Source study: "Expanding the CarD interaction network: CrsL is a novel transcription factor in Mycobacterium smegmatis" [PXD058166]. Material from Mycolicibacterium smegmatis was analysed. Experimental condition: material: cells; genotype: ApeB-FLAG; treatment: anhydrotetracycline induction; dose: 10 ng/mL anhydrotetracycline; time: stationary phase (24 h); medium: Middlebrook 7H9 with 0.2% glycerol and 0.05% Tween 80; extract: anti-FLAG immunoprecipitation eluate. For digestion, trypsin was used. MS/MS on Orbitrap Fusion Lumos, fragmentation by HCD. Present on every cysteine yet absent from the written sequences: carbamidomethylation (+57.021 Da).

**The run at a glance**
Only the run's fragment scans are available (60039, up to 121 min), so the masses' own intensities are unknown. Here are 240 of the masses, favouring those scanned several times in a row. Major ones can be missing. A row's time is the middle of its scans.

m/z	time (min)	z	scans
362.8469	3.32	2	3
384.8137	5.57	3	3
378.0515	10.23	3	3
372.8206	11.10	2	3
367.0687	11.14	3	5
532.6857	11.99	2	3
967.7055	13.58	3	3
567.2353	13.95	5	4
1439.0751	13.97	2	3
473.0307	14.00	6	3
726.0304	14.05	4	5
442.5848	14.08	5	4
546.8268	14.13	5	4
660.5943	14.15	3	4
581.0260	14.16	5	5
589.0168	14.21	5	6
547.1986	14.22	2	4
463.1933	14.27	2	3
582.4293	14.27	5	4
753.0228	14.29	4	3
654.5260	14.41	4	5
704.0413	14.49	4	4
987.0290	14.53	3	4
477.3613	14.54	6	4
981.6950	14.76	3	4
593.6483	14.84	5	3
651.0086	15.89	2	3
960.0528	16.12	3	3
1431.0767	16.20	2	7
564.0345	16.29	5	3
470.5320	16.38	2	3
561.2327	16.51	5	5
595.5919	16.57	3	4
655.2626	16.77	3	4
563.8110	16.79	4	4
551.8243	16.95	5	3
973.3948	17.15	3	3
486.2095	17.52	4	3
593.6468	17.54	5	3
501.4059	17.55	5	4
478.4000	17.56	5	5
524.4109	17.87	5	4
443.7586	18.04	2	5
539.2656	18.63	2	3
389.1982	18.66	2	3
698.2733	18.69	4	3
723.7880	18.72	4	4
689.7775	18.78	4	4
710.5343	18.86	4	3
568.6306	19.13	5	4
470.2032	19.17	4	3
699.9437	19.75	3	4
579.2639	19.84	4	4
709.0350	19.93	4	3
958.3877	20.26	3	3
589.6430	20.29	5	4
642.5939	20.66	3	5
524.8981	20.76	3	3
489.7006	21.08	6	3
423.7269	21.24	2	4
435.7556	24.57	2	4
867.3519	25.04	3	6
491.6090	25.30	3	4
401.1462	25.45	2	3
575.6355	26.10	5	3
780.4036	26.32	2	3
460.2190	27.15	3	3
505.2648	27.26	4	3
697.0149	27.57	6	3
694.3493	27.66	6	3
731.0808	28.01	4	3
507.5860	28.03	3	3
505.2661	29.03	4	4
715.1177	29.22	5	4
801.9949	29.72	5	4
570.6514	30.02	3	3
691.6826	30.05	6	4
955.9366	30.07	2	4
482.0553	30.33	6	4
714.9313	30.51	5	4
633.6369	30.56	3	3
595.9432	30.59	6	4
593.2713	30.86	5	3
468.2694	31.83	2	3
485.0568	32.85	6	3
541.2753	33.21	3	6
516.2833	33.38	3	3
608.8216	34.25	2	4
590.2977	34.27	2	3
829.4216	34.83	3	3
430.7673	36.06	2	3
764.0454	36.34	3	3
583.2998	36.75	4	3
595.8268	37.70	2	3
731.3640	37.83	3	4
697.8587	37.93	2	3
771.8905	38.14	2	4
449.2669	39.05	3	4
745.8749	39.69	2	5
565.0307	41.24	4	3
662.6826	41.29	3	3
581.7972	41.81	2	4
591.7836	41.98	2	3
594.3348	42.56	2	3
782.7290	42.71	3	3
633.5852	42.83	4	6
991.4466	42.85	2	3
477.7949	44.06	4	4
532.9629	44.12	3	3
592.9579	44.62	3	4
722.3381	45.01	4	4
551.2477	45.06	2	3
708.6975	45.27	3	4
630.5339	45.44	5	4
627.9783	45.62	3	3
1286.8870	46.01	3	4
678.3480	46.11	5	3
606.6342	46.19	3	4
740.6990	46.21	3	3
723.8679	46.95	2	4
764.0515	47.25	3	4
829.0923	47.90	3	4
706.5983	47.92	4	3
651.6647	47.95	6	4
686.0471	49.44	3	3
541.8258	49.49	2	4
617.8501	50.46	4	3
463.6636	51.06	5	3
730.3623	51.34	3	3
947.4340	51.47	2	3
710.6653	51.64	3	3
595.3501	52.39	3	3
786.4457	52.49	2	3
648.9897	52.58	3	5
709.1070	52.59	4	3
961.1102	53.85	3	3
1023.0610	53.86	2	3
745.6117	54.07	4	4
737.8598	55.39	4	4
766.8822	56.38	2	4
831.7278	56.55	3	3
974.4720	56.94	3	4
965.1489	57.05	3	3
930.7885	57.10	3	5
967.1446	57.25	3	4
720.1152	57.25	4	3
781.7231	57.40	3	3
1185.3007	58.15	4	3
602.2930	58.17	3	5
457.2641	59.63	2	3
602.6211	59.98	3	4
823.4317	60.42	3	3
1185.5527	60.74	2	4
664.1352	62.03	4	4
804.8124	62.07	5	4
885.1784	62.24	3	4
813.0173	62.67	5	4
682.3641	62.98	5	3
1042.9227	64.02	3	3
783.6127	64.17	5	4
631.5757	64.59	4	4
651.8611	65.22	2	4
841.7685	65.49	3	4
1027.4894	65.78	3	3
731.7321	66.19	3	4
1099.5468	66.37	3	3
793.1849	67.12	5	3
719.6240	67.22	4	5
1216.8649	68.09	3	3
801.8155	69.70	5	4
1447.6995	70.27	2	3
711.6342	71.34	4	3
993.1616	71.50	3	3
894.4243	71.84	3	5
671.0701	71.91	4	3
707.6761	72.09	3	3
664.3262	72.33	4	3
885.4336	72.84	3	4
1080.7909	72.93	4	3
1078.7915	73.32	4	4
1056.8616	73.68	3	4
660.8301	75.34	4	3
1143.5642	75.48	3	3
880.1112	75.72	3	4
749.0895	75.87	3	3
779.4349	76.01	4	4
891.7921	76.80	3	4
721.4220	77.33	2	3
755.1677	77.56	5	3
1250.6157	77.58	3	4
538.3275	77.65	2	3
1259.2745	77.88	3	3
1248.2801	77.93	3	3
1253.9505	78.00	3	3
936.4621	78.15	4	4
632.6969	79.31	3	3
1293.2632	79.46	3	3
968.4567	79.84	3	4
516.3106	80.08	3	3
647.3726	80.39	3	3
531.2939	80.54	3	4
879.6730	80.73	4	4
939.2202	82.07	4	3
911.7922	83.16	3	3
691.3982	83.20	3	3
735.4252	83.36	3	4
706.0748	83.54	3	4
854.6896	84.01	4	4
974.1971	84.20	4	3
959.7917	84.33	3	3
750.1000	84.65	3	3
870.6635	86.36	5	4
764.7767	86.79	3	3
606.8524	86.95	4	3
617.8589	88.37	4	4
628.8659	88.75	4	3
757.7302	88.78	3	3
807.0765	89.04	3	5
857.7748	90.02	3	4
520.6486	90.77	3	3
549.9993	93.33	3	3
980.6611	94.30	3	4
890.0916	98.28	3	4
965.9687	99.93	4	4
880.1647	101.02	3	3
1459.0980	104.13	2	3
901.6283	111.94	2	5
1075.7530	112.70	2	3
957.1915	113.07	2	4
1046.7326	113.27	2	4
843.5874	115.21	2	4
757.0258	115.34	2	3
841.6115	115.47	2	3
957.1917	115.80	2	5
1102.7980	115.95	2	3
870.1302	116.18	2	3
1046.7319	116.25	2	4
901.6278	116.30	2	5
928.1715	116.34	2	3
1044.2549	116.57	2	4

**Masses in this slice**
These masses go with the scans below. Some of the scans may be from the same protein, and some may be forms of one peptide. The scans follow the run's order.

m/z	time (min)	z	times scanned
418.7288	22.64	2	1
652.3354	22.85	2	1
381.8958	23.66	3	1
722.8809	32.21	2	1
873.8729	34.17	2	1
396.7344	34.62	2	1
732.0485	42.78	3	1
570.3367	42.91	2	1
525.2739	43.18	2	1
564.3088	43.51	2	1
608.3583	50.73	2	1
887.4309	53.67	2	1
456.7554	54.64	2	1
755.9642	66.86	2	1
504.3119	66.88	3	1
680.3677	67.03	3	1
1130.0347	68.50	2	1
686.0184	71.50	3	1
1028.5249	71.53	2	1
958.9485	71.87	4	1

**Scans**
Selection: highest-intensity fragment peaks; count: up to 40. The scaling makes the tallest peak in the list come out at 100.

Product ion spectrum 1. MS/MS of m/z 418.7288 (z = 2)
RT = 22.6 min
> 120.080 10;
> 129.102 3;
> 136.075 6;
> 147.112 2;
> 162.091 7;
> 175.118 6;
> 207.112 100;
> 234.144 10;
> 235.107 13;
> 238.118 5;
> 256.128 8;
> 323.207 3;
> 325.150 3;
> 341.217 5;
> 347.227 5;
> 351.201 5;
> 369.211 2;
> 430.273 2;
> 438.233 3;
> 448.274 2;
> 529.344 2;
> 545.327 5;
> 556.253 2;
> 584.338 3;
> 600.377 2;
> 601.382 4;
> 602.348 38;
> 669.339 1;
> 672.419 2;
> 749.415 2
Possible peptides:
1) SFGPTISK 0.99
From: Serine-threonine protein kinase (MSMEG_2410, A0QV12)
Matched peaks: immonium F at 120.080; y1-H2O at 129.102; y1 at 147.112; a2 at 207.112; y2 at 234.144; b2 at 235.107; GPT-H2O internal at 238.118; GPT internal at 256.128; y3 at 347.227; GPTI internal at 369.211; y4 at 448.274; y5 at 545.327; y6-H2O at 584.338; y6 at 602.348; y7 at 749.415

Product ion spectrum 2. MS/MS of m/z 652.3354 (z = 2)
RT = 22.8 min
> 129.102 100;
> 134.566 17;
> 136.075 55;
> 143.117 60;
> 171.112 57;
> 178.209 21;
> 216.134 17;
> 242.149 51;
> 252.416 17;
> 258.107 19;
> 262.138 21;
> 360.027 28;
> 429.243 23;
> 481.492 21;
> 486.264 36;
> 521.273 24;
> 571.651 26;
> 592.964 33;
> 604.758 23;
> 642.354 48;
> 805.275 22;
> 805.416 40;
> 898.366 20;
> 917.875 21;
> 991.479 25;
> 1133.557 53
Possible peptides:
1) AVAADAYGVGPQGK 0.99
From: NUDIX hydrolase (MSMEI_2862, I7G7W3)
Matched peaks: y1-H2O at 129.102; immonium Y at 136.075; a2 at 143.117; b2 at 171.112; b3 at 242.149; AAD internal at 258.107; y4 at 429.243; y5 at 486.264; y7 at 642.354; y8 at 805.416; y10 at 991.479; y12 at 1133.557

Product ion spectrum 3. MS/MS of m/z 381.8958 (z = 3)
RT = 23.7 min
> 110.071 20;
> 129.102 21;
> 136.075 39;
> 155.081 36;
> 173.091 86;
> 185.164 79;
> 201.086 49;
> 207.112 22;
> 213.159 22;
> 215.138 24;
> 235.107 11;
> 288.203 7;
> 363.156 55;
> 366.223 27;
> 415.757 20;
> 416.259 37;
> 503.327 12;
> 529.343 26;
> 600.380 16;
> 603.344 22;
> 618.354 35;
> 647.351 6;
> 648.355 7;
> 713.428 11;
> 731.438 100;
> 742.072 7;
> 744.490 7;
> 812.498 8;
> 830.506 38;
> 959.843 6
Possible peptides:
1) AEIVLDRVTK 0.99
From: Trehalose import ATP-binding protein SugC (sugC, I7FJ82)
Matched peaks: y1-H2O at 129.102; a2 at 173.091; IV-CO internal at 185.164; b2 at 201.086; IV internal at 213.159; y6(2+) at 366.223; y7(2+) at 415.757; y4 at 503.327; y5 at 618.354; y6-H2O at 713.428; y6 at 731.438; y7-H2O at 812.498; y7 at 830.506

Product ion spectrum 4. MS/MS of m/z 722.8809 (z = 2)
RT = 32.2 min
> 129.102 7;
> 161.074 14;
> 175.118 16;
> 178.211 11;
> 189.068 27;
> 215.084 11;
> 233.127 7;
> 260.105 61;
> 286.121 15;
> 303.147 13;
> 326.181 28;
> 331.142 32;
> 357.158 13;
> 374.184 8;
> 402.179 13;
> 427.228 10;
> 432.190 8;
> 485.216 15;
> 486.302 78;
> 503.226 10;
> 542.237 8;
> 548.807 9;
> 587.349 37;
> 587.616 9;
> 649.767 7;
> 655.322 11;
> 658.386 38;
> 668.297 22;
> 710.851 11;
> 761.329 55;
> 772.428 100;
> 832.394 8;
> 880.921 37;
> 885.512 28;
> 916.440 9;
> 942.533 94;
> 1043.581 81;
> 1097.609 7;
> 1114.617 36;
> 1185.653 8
Possible peptides:
1) GMAAATGINATPTIR 0.99
From: Serine-threonine protein kinase (MSMEG_2410, A0QV12)
Matched peaks: a2 at 161.074; y1 at 175.118; b2 at 189.068; b3 at 260.105; a4 at 303.147; b4 at 331.142; a5 at 374.184; b5 at 402.179; b6-H2O at 485.216; y4 at 486.302; b6 at 503.226; b7-H2O at 542.237; y11-H2O(2+) at 548.807; y5 at 587.349; b8-H2O at 655.322; y6 at 658.386; y7 at 772.428; y8 at 885.512; y9 at 942.533; y10 at 1043.581; y11 at 1114.617; y12 at 1185.653

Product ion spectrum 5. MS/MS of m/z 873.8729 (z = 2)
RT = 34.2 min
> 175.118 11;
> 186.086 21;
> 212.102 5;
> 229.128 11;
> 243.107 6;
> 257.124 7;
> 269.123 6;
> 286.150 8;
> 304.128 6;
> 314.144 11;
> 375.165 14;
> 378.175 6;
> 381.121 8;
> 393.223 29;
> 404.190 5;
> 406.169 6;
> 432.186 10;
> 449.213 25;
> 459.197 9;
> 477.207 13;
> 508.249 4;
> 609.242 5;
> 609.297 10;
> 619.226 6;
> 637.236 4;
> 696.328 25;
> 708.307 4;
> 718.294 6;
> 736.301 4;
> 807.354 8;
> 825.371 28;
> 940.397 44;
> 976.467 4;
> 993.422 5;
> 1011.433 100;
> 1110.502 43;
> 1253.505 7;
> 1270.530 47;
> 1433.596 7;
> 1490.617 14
Possible peptides:
1) AGGAGYCVADESTDAFR 0.99
From: Serine-threonine protein kinase (MSMEG_2410, A0QV12)
Matched peaks: y1 at 175.118; b3 at 186.086; a4 at 229.128; GGAG internal at 243.107; b4 at 257.124; a5 at 286.150; b5 at 314.144; GYC internal at 381.121; y3 at 393.223; a6 at 449.213; b6-H2O at 459.197; b6 at 477.207; y4 at 508.249; a7 at 609.242; y5 at 609.297; b7-H2O at 619.226; b7 at 637.236; y6 at 696.328; a8 at 708.307; b8-H2O at 718.294; b8 at 736.301; y7 at 825.371; y8 at 940.397; y9-H2O at 993.422; y9 at 1011.433; y10 at 1110.502; y11-NH3 at 1253.505; y11 at 1270.530; y12 at 1433.596; y13 at 1490.617

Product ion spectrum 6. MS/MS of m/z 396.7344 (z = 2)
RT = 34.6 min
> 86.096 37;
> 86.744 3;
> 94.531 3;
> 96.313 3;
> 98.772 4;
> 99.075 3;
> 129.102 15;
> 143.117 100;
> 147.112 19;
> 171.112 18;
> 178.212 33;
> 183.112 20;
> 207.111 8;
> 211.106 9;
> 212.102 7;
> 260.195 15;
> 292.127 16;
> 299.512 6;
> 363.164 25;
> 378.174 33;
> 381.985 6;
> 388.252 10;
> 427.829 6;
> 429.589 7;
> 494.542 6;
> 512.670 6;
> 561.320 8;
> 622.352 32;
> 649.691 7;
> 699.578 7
Possible peptides:
1) GLSFGAIK 0.65
From: Sugar ABC transporter permease protein (MSMEG_5572, A0R3R9), if the peptide is right
Matched peaks: immonium L/I at 86.096; y1-H2O at 129.102; a2 at 143.117; y1 at 147.112; b2 at 171.112; y2 at 260.195; SFG internal at 292.127; SFGA internal at 363.164; y4 at 388.252; y6 at 622.352

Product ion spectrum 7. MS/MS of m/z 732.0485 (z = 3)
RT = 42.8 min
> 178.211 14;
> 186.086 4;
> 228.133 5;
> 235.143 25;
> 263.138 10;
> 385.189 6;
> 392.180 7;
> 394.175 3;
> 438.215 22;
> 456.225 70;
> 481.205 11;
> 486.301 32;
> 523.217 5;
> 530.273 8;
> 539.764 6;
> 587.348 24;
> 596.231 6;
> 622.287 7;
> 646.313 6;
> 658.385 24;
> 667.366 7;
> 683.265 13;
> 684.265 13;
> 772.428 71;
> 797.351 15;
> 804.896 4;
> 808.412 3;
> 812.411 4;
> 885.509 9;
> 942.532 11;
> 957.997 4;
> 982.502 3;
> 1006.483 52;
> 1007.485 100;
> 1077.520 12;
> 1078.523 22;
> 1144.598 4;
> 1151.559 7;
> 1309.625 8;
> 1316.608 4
Against scan 4, the neutral mass is about 749.38 Da heavier. Shared peaks include scan 4's y4, y5, y6, y7, y8 and y9. Shifted by that mass: scan 4's b5 to 1151.559 (b11 here).
Possible peptides:
1) YVEMVKGMAAATGINATPTIR 0.99
From: Serine-threonine protein kinase (MSMEG_2410, A0QV12)
Matched peaks: a2 at 235.143; b2 at 263.138; b3 at 392.180; y4 at 486.301; b4 at 523.217; y5 at 587.348; b5 at 622.287; b13-H2O(2+) at 646.313; y6 at 658.385; y7 at 772.428; y8 at 885.509; y9 at 942.532; y19-NH3(2+) at 957.997; b11 at 1151.559; b13 at 1309.625

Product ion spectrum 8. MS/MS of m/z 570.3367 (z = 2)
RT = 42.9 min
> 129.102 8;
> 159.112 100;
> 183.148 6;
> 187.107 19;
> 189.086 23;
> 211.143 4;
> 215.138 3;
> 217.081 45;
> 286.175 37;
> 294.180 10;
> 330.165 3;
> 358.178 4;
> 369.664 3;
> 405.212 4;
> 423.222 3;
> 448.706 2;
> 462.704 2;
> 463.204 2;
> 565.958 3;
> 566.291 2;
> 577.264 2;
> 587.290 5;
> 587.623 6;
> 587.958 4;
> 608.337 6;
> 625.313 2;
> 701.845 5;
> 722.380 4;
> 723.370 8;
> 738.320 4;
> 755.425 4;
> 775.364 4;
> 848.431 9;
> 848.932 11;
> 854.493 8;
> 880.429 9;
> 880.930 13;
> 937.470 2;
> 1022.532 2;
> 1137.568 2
Possible peptides:
1) VKEIVGEVPGL 0.60
From: Serine-threonine protein kinase (MSMEG_2410, A0QV12), if the peptide is right
Matched peaks: b2-NH3 at 211.143; y3 at 286.175; b7 at 755.425; b8 at 854.493

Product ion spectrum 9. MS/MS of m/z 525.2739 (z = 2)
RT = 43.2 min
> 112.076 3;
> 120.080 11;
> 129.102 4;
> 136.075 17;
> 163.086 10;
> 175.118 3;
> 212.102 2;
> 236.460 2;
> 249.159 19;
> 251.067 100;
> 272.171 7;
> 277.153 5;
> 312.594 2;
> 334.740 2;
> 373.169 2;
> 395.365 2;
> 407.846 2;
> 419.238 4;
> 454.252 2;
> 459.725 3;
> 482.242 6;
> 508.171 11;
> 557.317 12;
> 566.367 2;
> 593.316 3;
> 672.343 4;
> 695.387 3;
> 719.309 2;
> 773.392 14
Possible peptides:
1) LYTDWVPR 0.99
From: Polar amino acid ABC transporter, inner membrane subunit (MSMEI_6724, I7FPE0)
Matched peaks: immonium Y at 136.075; y1 at 175.118; a2 at 249.159; y2 at 272.171; b2 at 277.153; y7-H2O(2+) at 459.725; y4 at 557.317; y5 at 672.343; y6 at 773.392

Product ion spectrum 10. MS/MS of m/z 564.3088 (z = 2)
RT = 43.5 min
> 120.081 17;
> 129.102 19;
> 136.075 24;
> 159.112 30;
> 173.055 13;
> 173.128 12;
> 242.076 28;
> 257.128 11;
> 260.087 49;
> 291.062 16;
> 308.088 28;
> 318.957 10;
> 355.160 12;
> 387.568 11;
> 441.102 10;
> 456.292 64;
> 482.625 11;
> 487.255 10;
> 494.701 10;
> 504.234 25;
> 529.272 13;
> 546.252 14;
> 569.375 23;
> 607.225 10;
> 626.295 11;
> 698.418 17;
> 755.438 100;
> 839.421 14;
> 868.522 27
Possible peptides:
1) DGSLGELPAIR 0.99
From: NUDIX hydrolase (MSMEI_2862, I7G7W3)
Matched peaks: b2 at 173.055; b3-H2O at 242.076; b3 at 260.087; b4-H2O at 355.160; y4 at 456.292; y5 at 569.375; y6 at 698.418; y7 at 755.438; y8 at 868.522

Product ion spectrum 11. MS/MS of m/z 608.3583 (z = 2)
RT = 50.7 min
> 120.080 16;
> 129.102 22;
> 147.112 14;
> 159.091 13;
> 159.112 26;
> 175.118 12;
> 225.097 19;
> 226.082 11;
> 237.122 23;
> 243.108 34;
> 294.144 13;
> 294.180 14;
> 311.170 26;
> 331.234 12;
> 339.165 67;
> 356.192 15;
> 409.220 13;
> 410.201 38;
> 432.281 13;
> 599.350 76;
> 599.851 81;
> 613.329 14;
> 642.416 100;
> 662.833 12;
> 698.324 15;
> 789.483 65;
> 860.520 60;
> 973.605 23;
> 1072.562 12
Possible peptides:
1) QNIAFPLTLAK 0.99
From: Trehalose import ATP-binding protein SugC (sugC, I7FJ82)
Matched peaks: immonium F at 120.080; y1-H2O at 129.102; y1 at 147.112; b2-H2O at 225.097; b2-NH3 at 226.082; b2 at 243.108; y3 at 331.234; b3-NH3 at 339.165; b3 at 356.192; b4-H2O at 409.220; b4-NH3 at 410.201; y4 at 432.281; parent-H2O(2+) at 599.350; parent-H2O(2+) iso1 at 599.851; y6 at 642.416; y7 at 789.483; y8 at 860.520; y9 at 973.605

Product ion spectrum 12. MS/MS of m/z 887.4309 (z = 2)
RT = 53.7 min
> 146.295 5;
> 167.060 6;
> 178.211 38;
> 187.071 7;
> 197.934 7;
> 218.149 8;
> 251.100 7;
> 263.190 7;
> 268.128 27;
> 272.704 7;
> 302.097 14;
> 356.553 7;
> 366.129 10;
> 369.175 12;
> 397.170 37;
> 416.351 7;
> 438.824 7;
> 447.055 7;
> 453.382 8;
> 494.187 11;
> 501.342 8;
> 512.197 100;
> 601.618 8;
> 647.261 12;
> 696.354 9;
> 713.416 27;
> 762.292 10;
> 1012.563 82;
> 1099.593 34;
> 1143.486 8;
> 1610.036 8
Possible peptides:
1) IN(-17.03)GEDYSPTTPDALVAK 0.70
From: Serine-threonine protein kinase (MSMEG_2410, A0QV12), if the peptide is right
Matched peaks: GE internal at 187.071; y2 at 218.149; b3-NH3 at 251.100; b3 at 268.128; GED internal at 302.097; DYS internal at 366.129; a4 at 369.175; b4 at 397.170; b5-H2O at 494.187; y5 at 501.342; b5 at 512.197; y7 at 713.416; b7 at 762.292; y10 at 1012.563; y11 at 1099.593

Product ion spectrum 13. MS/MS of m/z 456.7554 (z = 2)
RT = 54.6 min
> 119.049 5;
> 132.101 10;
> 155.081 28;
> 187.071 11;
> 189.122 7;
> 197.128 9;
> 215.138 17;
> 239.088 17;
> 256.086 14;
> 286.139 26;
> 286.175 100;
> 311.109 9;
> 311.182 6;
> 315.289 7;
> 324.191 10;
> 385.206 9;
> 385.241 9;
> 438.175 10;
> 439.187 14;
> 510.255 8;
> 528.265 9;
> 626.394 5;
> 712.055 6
Possible peptides:
1) EIVGEVPGL 0.99
From: Serine-threonine protein kinase (MSMEG_2410, A0QV12)
Matched peaks: y1 at 132.101; PG internal at 155.081; GE internal at 187.071; y2 at 189.122; VP internal at 197.128; a2 at 215.138; VGE internal at 286.139; y3 at 286.175; b3-H2O at 324.191; VGEV internal at 385.206; y4 at 385.241; b5-H2O at 510.255; b5 at 528.265

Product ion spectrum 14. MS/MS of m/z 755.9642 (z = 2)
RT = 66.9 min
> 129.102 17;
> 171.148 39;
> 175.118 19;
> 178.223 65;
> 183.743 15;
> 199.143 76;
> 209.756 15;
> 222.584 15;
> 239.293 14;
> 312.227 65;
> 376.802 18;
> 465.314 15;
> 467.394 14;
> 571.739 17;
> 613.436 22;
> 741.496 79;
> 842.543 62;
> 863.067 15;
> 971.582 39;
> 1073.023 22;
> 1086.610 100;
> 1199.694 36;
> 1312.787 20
Possible peptides:
1) VVLLDETGAVLLLR 0.99
From: NUDIX hydrolase (MSMEI_2862, I7G7W3)
Matched peaks: a2 at 171.148; y1 at 175.118; b2 at 199.143; b3 at 312.227; y5 at 613.436; y7 at 741.496; y8 at 842.543; y9 at 971.582; y10 at 1086.610; y11 at 1199.694; y12 at 1312.787

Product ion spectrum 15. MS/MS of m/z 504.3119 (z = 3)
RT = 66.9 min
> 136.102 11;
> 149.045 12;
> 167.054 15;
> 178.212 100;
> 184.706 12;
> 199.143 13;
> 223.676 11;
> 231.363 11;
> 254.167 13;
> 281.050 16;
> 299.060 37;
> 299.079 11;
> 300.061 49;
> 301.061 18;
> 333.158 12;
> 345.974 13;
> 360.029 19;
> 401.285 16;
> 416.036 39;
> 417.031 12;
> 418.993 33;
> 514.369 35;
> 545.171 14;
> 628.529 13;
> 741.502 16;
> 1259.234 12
Possible peptides:
1) VVLLDETGAVLLLR 0.90
From: NUDIX hydrolase (MSMEI_2862, I7G7W3)
Matched peaks: b2 at 199.143; y3 at 401.285; y4 at 514.369; y7 at 741.502

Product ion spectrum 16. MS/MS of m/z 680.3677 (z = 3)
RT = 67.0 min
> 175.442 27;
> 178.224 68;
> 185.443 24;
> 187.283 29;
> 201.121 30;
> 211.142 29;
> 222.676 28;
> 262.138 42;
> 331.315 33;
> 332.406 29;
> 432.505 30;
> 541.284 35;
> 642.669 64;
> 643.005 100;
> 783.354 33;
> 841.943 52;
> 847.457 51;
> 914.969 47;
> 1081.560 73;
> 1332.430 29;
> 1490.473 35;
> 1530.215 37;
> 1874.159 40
Possible peptides:
1) LPFGEVTLTPHMLDLLDK 0.60
From: Trehalose import ATP-binding protein SugC (sugC, I7FJ82), if the peptide is right
Matched peaks: b2 at 211.142; y2 at 262.138; y9(2+) at 541.284; y17(3+) at 642.669; y17(3+) iso1 at 643.005; y7 at 847.457; y16(2+) at 914.969; y9 at 1081.560

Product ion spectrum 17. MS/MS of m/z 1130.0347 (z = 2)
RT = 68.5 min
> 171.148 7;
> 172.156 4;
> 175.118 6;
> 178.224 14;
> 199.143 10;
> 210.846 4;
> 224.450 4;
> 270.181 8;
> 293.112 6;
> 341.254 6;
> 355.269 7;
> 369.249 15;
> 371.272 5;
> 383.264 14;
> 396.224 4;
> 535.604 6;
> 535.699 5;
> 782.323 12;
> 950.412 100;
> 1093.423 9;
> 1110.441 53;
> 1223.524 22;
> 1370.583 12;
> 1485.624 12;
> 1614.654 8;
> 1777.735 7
Possible peptides:
1) VVLGLYEDFLCPACGNFER 0.99
From: Serine-threonine protein kinase (MSMEG_2410, A0QV12)
Matched peaks: a2 at 171.148; y1 at 175.118; b2 at 199.143; VLG internal at 270.181; YE internal at 293.112; a4 at 341.254; b4 at 369.249; VLGL internal at 383.264; y6 at 782.323; y8 at 950.412; y9-NH3 at 1093.423; y9 at 1110.441; y10 at 1223.524; y11 at 1370.583; y12 at 1485.624; y13 at 1614.654; y14 at 1777.735

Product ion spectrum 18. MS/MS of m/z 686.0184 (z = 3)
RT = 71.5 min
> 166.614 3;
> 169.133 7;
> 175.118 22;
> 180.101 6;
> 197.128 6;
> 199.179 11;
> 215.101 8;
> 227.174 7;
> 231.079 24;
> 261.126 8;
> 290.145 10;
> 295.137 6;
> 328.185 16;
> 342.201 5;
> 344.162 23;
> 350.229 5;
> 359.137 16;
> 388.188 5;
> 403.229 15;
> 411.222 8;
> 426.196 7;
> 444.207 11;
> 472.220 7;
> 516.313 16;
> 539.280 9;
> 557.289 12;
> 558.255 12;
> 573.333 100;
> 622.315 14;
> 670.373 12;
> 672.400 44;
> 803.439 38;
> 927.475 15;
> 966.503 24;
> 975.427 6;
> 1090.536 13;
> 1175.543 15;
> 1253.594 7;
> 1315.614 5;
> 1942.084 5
Possible peptides:
1) LIDSGAIAADYYMVGILDR 0.99
From: Serine-threonine protein kinase (MSMEG_2410, A0QV12)
Matched peaks: y1 at 175.118; a2 at 199.179; b2 at 227.174; y2 at 290.145; b3 at 342.201; y3 at 403.229; b4-H2O at 411.222; y4 at 516.313; b6-H2O at 539.280; b6 at 557.289; y5 at 573.333; b7 at 670.373; y6 at 672.400; y7 at 803.439; b10 at 927.475; y8 at 966.503; b11 at 1090.536; b12 at 1253.594

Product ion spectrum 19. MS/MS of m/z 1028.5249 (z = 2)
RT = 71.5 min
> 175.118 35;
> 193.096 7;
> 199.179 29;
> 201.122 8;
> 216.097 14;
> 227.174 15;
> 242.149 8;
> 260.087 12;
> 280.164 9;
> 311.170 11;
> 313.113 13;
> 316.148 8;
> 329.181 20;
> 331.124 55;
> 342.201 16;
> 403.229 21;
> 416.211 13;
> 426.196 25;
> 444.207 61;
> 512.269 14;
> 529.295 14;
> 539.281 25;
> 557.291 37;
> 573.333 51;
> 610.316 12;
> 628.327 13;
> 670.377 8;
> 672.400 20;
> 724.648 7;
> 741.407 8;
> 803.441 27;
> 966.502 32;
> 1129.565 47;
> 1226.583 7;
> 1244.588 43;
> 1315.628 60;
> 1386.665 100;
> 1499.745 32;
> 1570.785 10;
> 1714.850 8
Same neutral mass as scan 18, at another charge and at about the same time. Shared peaks include scan 18's b6, b7, y1, y3, y5, y6, y7 and y8.
Possible peptides:
1) LIDSGAIAADYYMVGILDR 0.99
From: Serine-threonine protein kinase (MSMEG_2410, A0QV12)
Matched peaks: y1 at 175.118; a2 at 199.179; SGA internal at 216.097; b2 at 227.174; GAI internal at 242.149; DSG internal at 260.087; IDS internal at 316.148; SGAI internal at 329.181; DSGA internal at 331.124; b3 at 342.201; y3 at 403.229; a6 at 529.295; b6-H2O at 539.281; b6 at 557.291; y5 at 573.333; b7 at 670.377; y6 at 672.400; b8 at 741.407; y7 at 803.441; y8 at 966.502; y9 at 1129.565; y10-H2O at 1226.583; y10 at 1244.588; y11 at 1315.628; y12 at 1386.665; y13 at 1499.745; y14 at 1570.785; y16 at 1714.850

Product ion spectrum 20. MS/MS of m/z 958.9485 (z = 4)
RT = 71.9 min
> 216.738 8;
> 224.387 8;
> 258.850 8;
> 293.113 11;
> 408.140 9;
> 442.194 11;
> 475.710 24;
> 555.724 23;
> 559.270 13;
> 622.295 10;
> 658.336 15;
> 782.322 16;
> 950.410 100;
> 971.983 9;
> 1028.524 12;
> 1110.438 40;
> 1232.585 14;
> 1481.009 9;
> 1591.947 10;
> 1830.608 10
Relative to scan 17, this peptide measures about 1573.71 Da heavier. Recurring here: that scan's y6, y8 and y9.
Possible peptides:
1) VASSDVVTDEGSSDPKVVLGLYEDFLCPACGNFER 0.60
From: Serine-threonine protein kinase (MSMEG_2410, A0QV12), if the peptide is right
Matched peaks: YE internal at 293.113; YED internal at 408.140; b5-H2O at 442.194; y8(2+) at 475.710; y9(2+) at 555.724; b6 at 559.270; y5 at 622.295; b7 at 658.336; y6 at 782.322; y8 at 950.410; b20(2+) at 971.983; b21(2+) at 1028.524; y9 at 1110.438

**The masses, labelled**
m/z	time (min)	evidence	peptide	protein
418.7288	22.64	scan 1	SFGPTISK	Serine-threonine protein kinase (A0QV12)
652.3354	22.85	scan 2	AVAADAYGVGPQGK	NUDIX hydrolase (I7G7W3)
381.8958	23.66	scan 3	AEIVLDRVTK	sugC
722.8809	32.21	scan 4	GMAAATGINATPTIR	Serine-threonine protein kinase (A0QV12)
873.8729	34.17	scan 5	AGGAGYCVADESTDAFR	Serine-threonine protein kinase (A0QV12)
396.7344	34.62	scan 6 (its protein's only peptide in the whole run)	GLSFGAIK (uncertain)	Sugar ABC transporter permease protein (A0R3R9), if the peptide is right (rests on one peptide)
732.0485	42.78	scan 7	YVEMVKGMAAATGINATPTIR	Serine-threonine protein kinase (A0QV12)
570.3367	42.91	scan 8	VKEIVGEVPGL (uncertain)	Serine-threonine protein kinase (A0QV12), if the peptide is right
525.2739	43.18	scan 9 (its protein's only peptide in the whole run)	LYTDWVPR	Polar amino acid ABC transporter, inner membrane subunit (I7FPE0) (rests on one peptide)
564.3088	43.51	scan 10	DGSLGELPAIR	NUDIX hydrolase (I7G7W3)
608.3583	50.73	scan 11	QNIAFPLTLAK	sugC
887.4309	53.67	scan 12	IN(-17.03)GEDYSPTTPDALVAK (uncertain)	Serine-threonine protein kinase (A0QV12), if the peptide is right
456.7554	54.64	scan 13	EIVGEVPGL	Serine-threonine protein kinase (A0QV12)
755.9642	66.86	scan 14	VVLLDETGAVLLLR	NUDIX hydrolase (I7G7W3)
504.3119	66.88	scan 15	VVLLDETGAVLLLR	NUDIX hydrolase (I7G7W3)
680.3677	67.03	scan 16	LPFGEVTLTPHMLDLLDK (uncertain)	sugC, if the peptide is right
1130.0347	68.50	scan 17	VVLGLYEDFLCPACGNFER	Serine-threonine protein kinase (A0QV12)
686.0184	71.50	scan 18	LIDSGAIAADYYMVGILDR	Serine-threonine protein kinase (A0QV12)
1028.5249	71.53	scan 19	LIDSGAIAADYYMVGILDR	Serine-threonine protein kinase (A0QV12)
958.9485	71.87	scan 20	VASSDVVTDEGSSDPKVVLGLYEDFLCPACGNFER (uncertain)	Serine-threonine protein kinase (A0QV12), if the peptide is right

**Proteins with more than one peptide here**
- Scans 1, 4, 5, 7, 13, 17, 18 and 19: 7 peptides of Serine-threonine protein kinase (MSMEG_2410, A0QV12). These scans cover residues 76-121, 130-146, 194-214 and 234-242 of its 242 residues. Scans 8, 12 and 20 may belong here too.
- Scans 2, 10, 14 and 15: 3 peptides of NUDIX hydrolase (MSMEI_2862, I7G7W3). These scans cover residues 58-71, 183-196 and 341-351 of its 351 residues.
- Scans 3 and 11: 2 peptides of Trehalose import ATP-binding protein SugC (sugC, I7FJ82). These scans cover residues 2-11 and 99-109 of its 406 residues. Scan 16 may belong here too.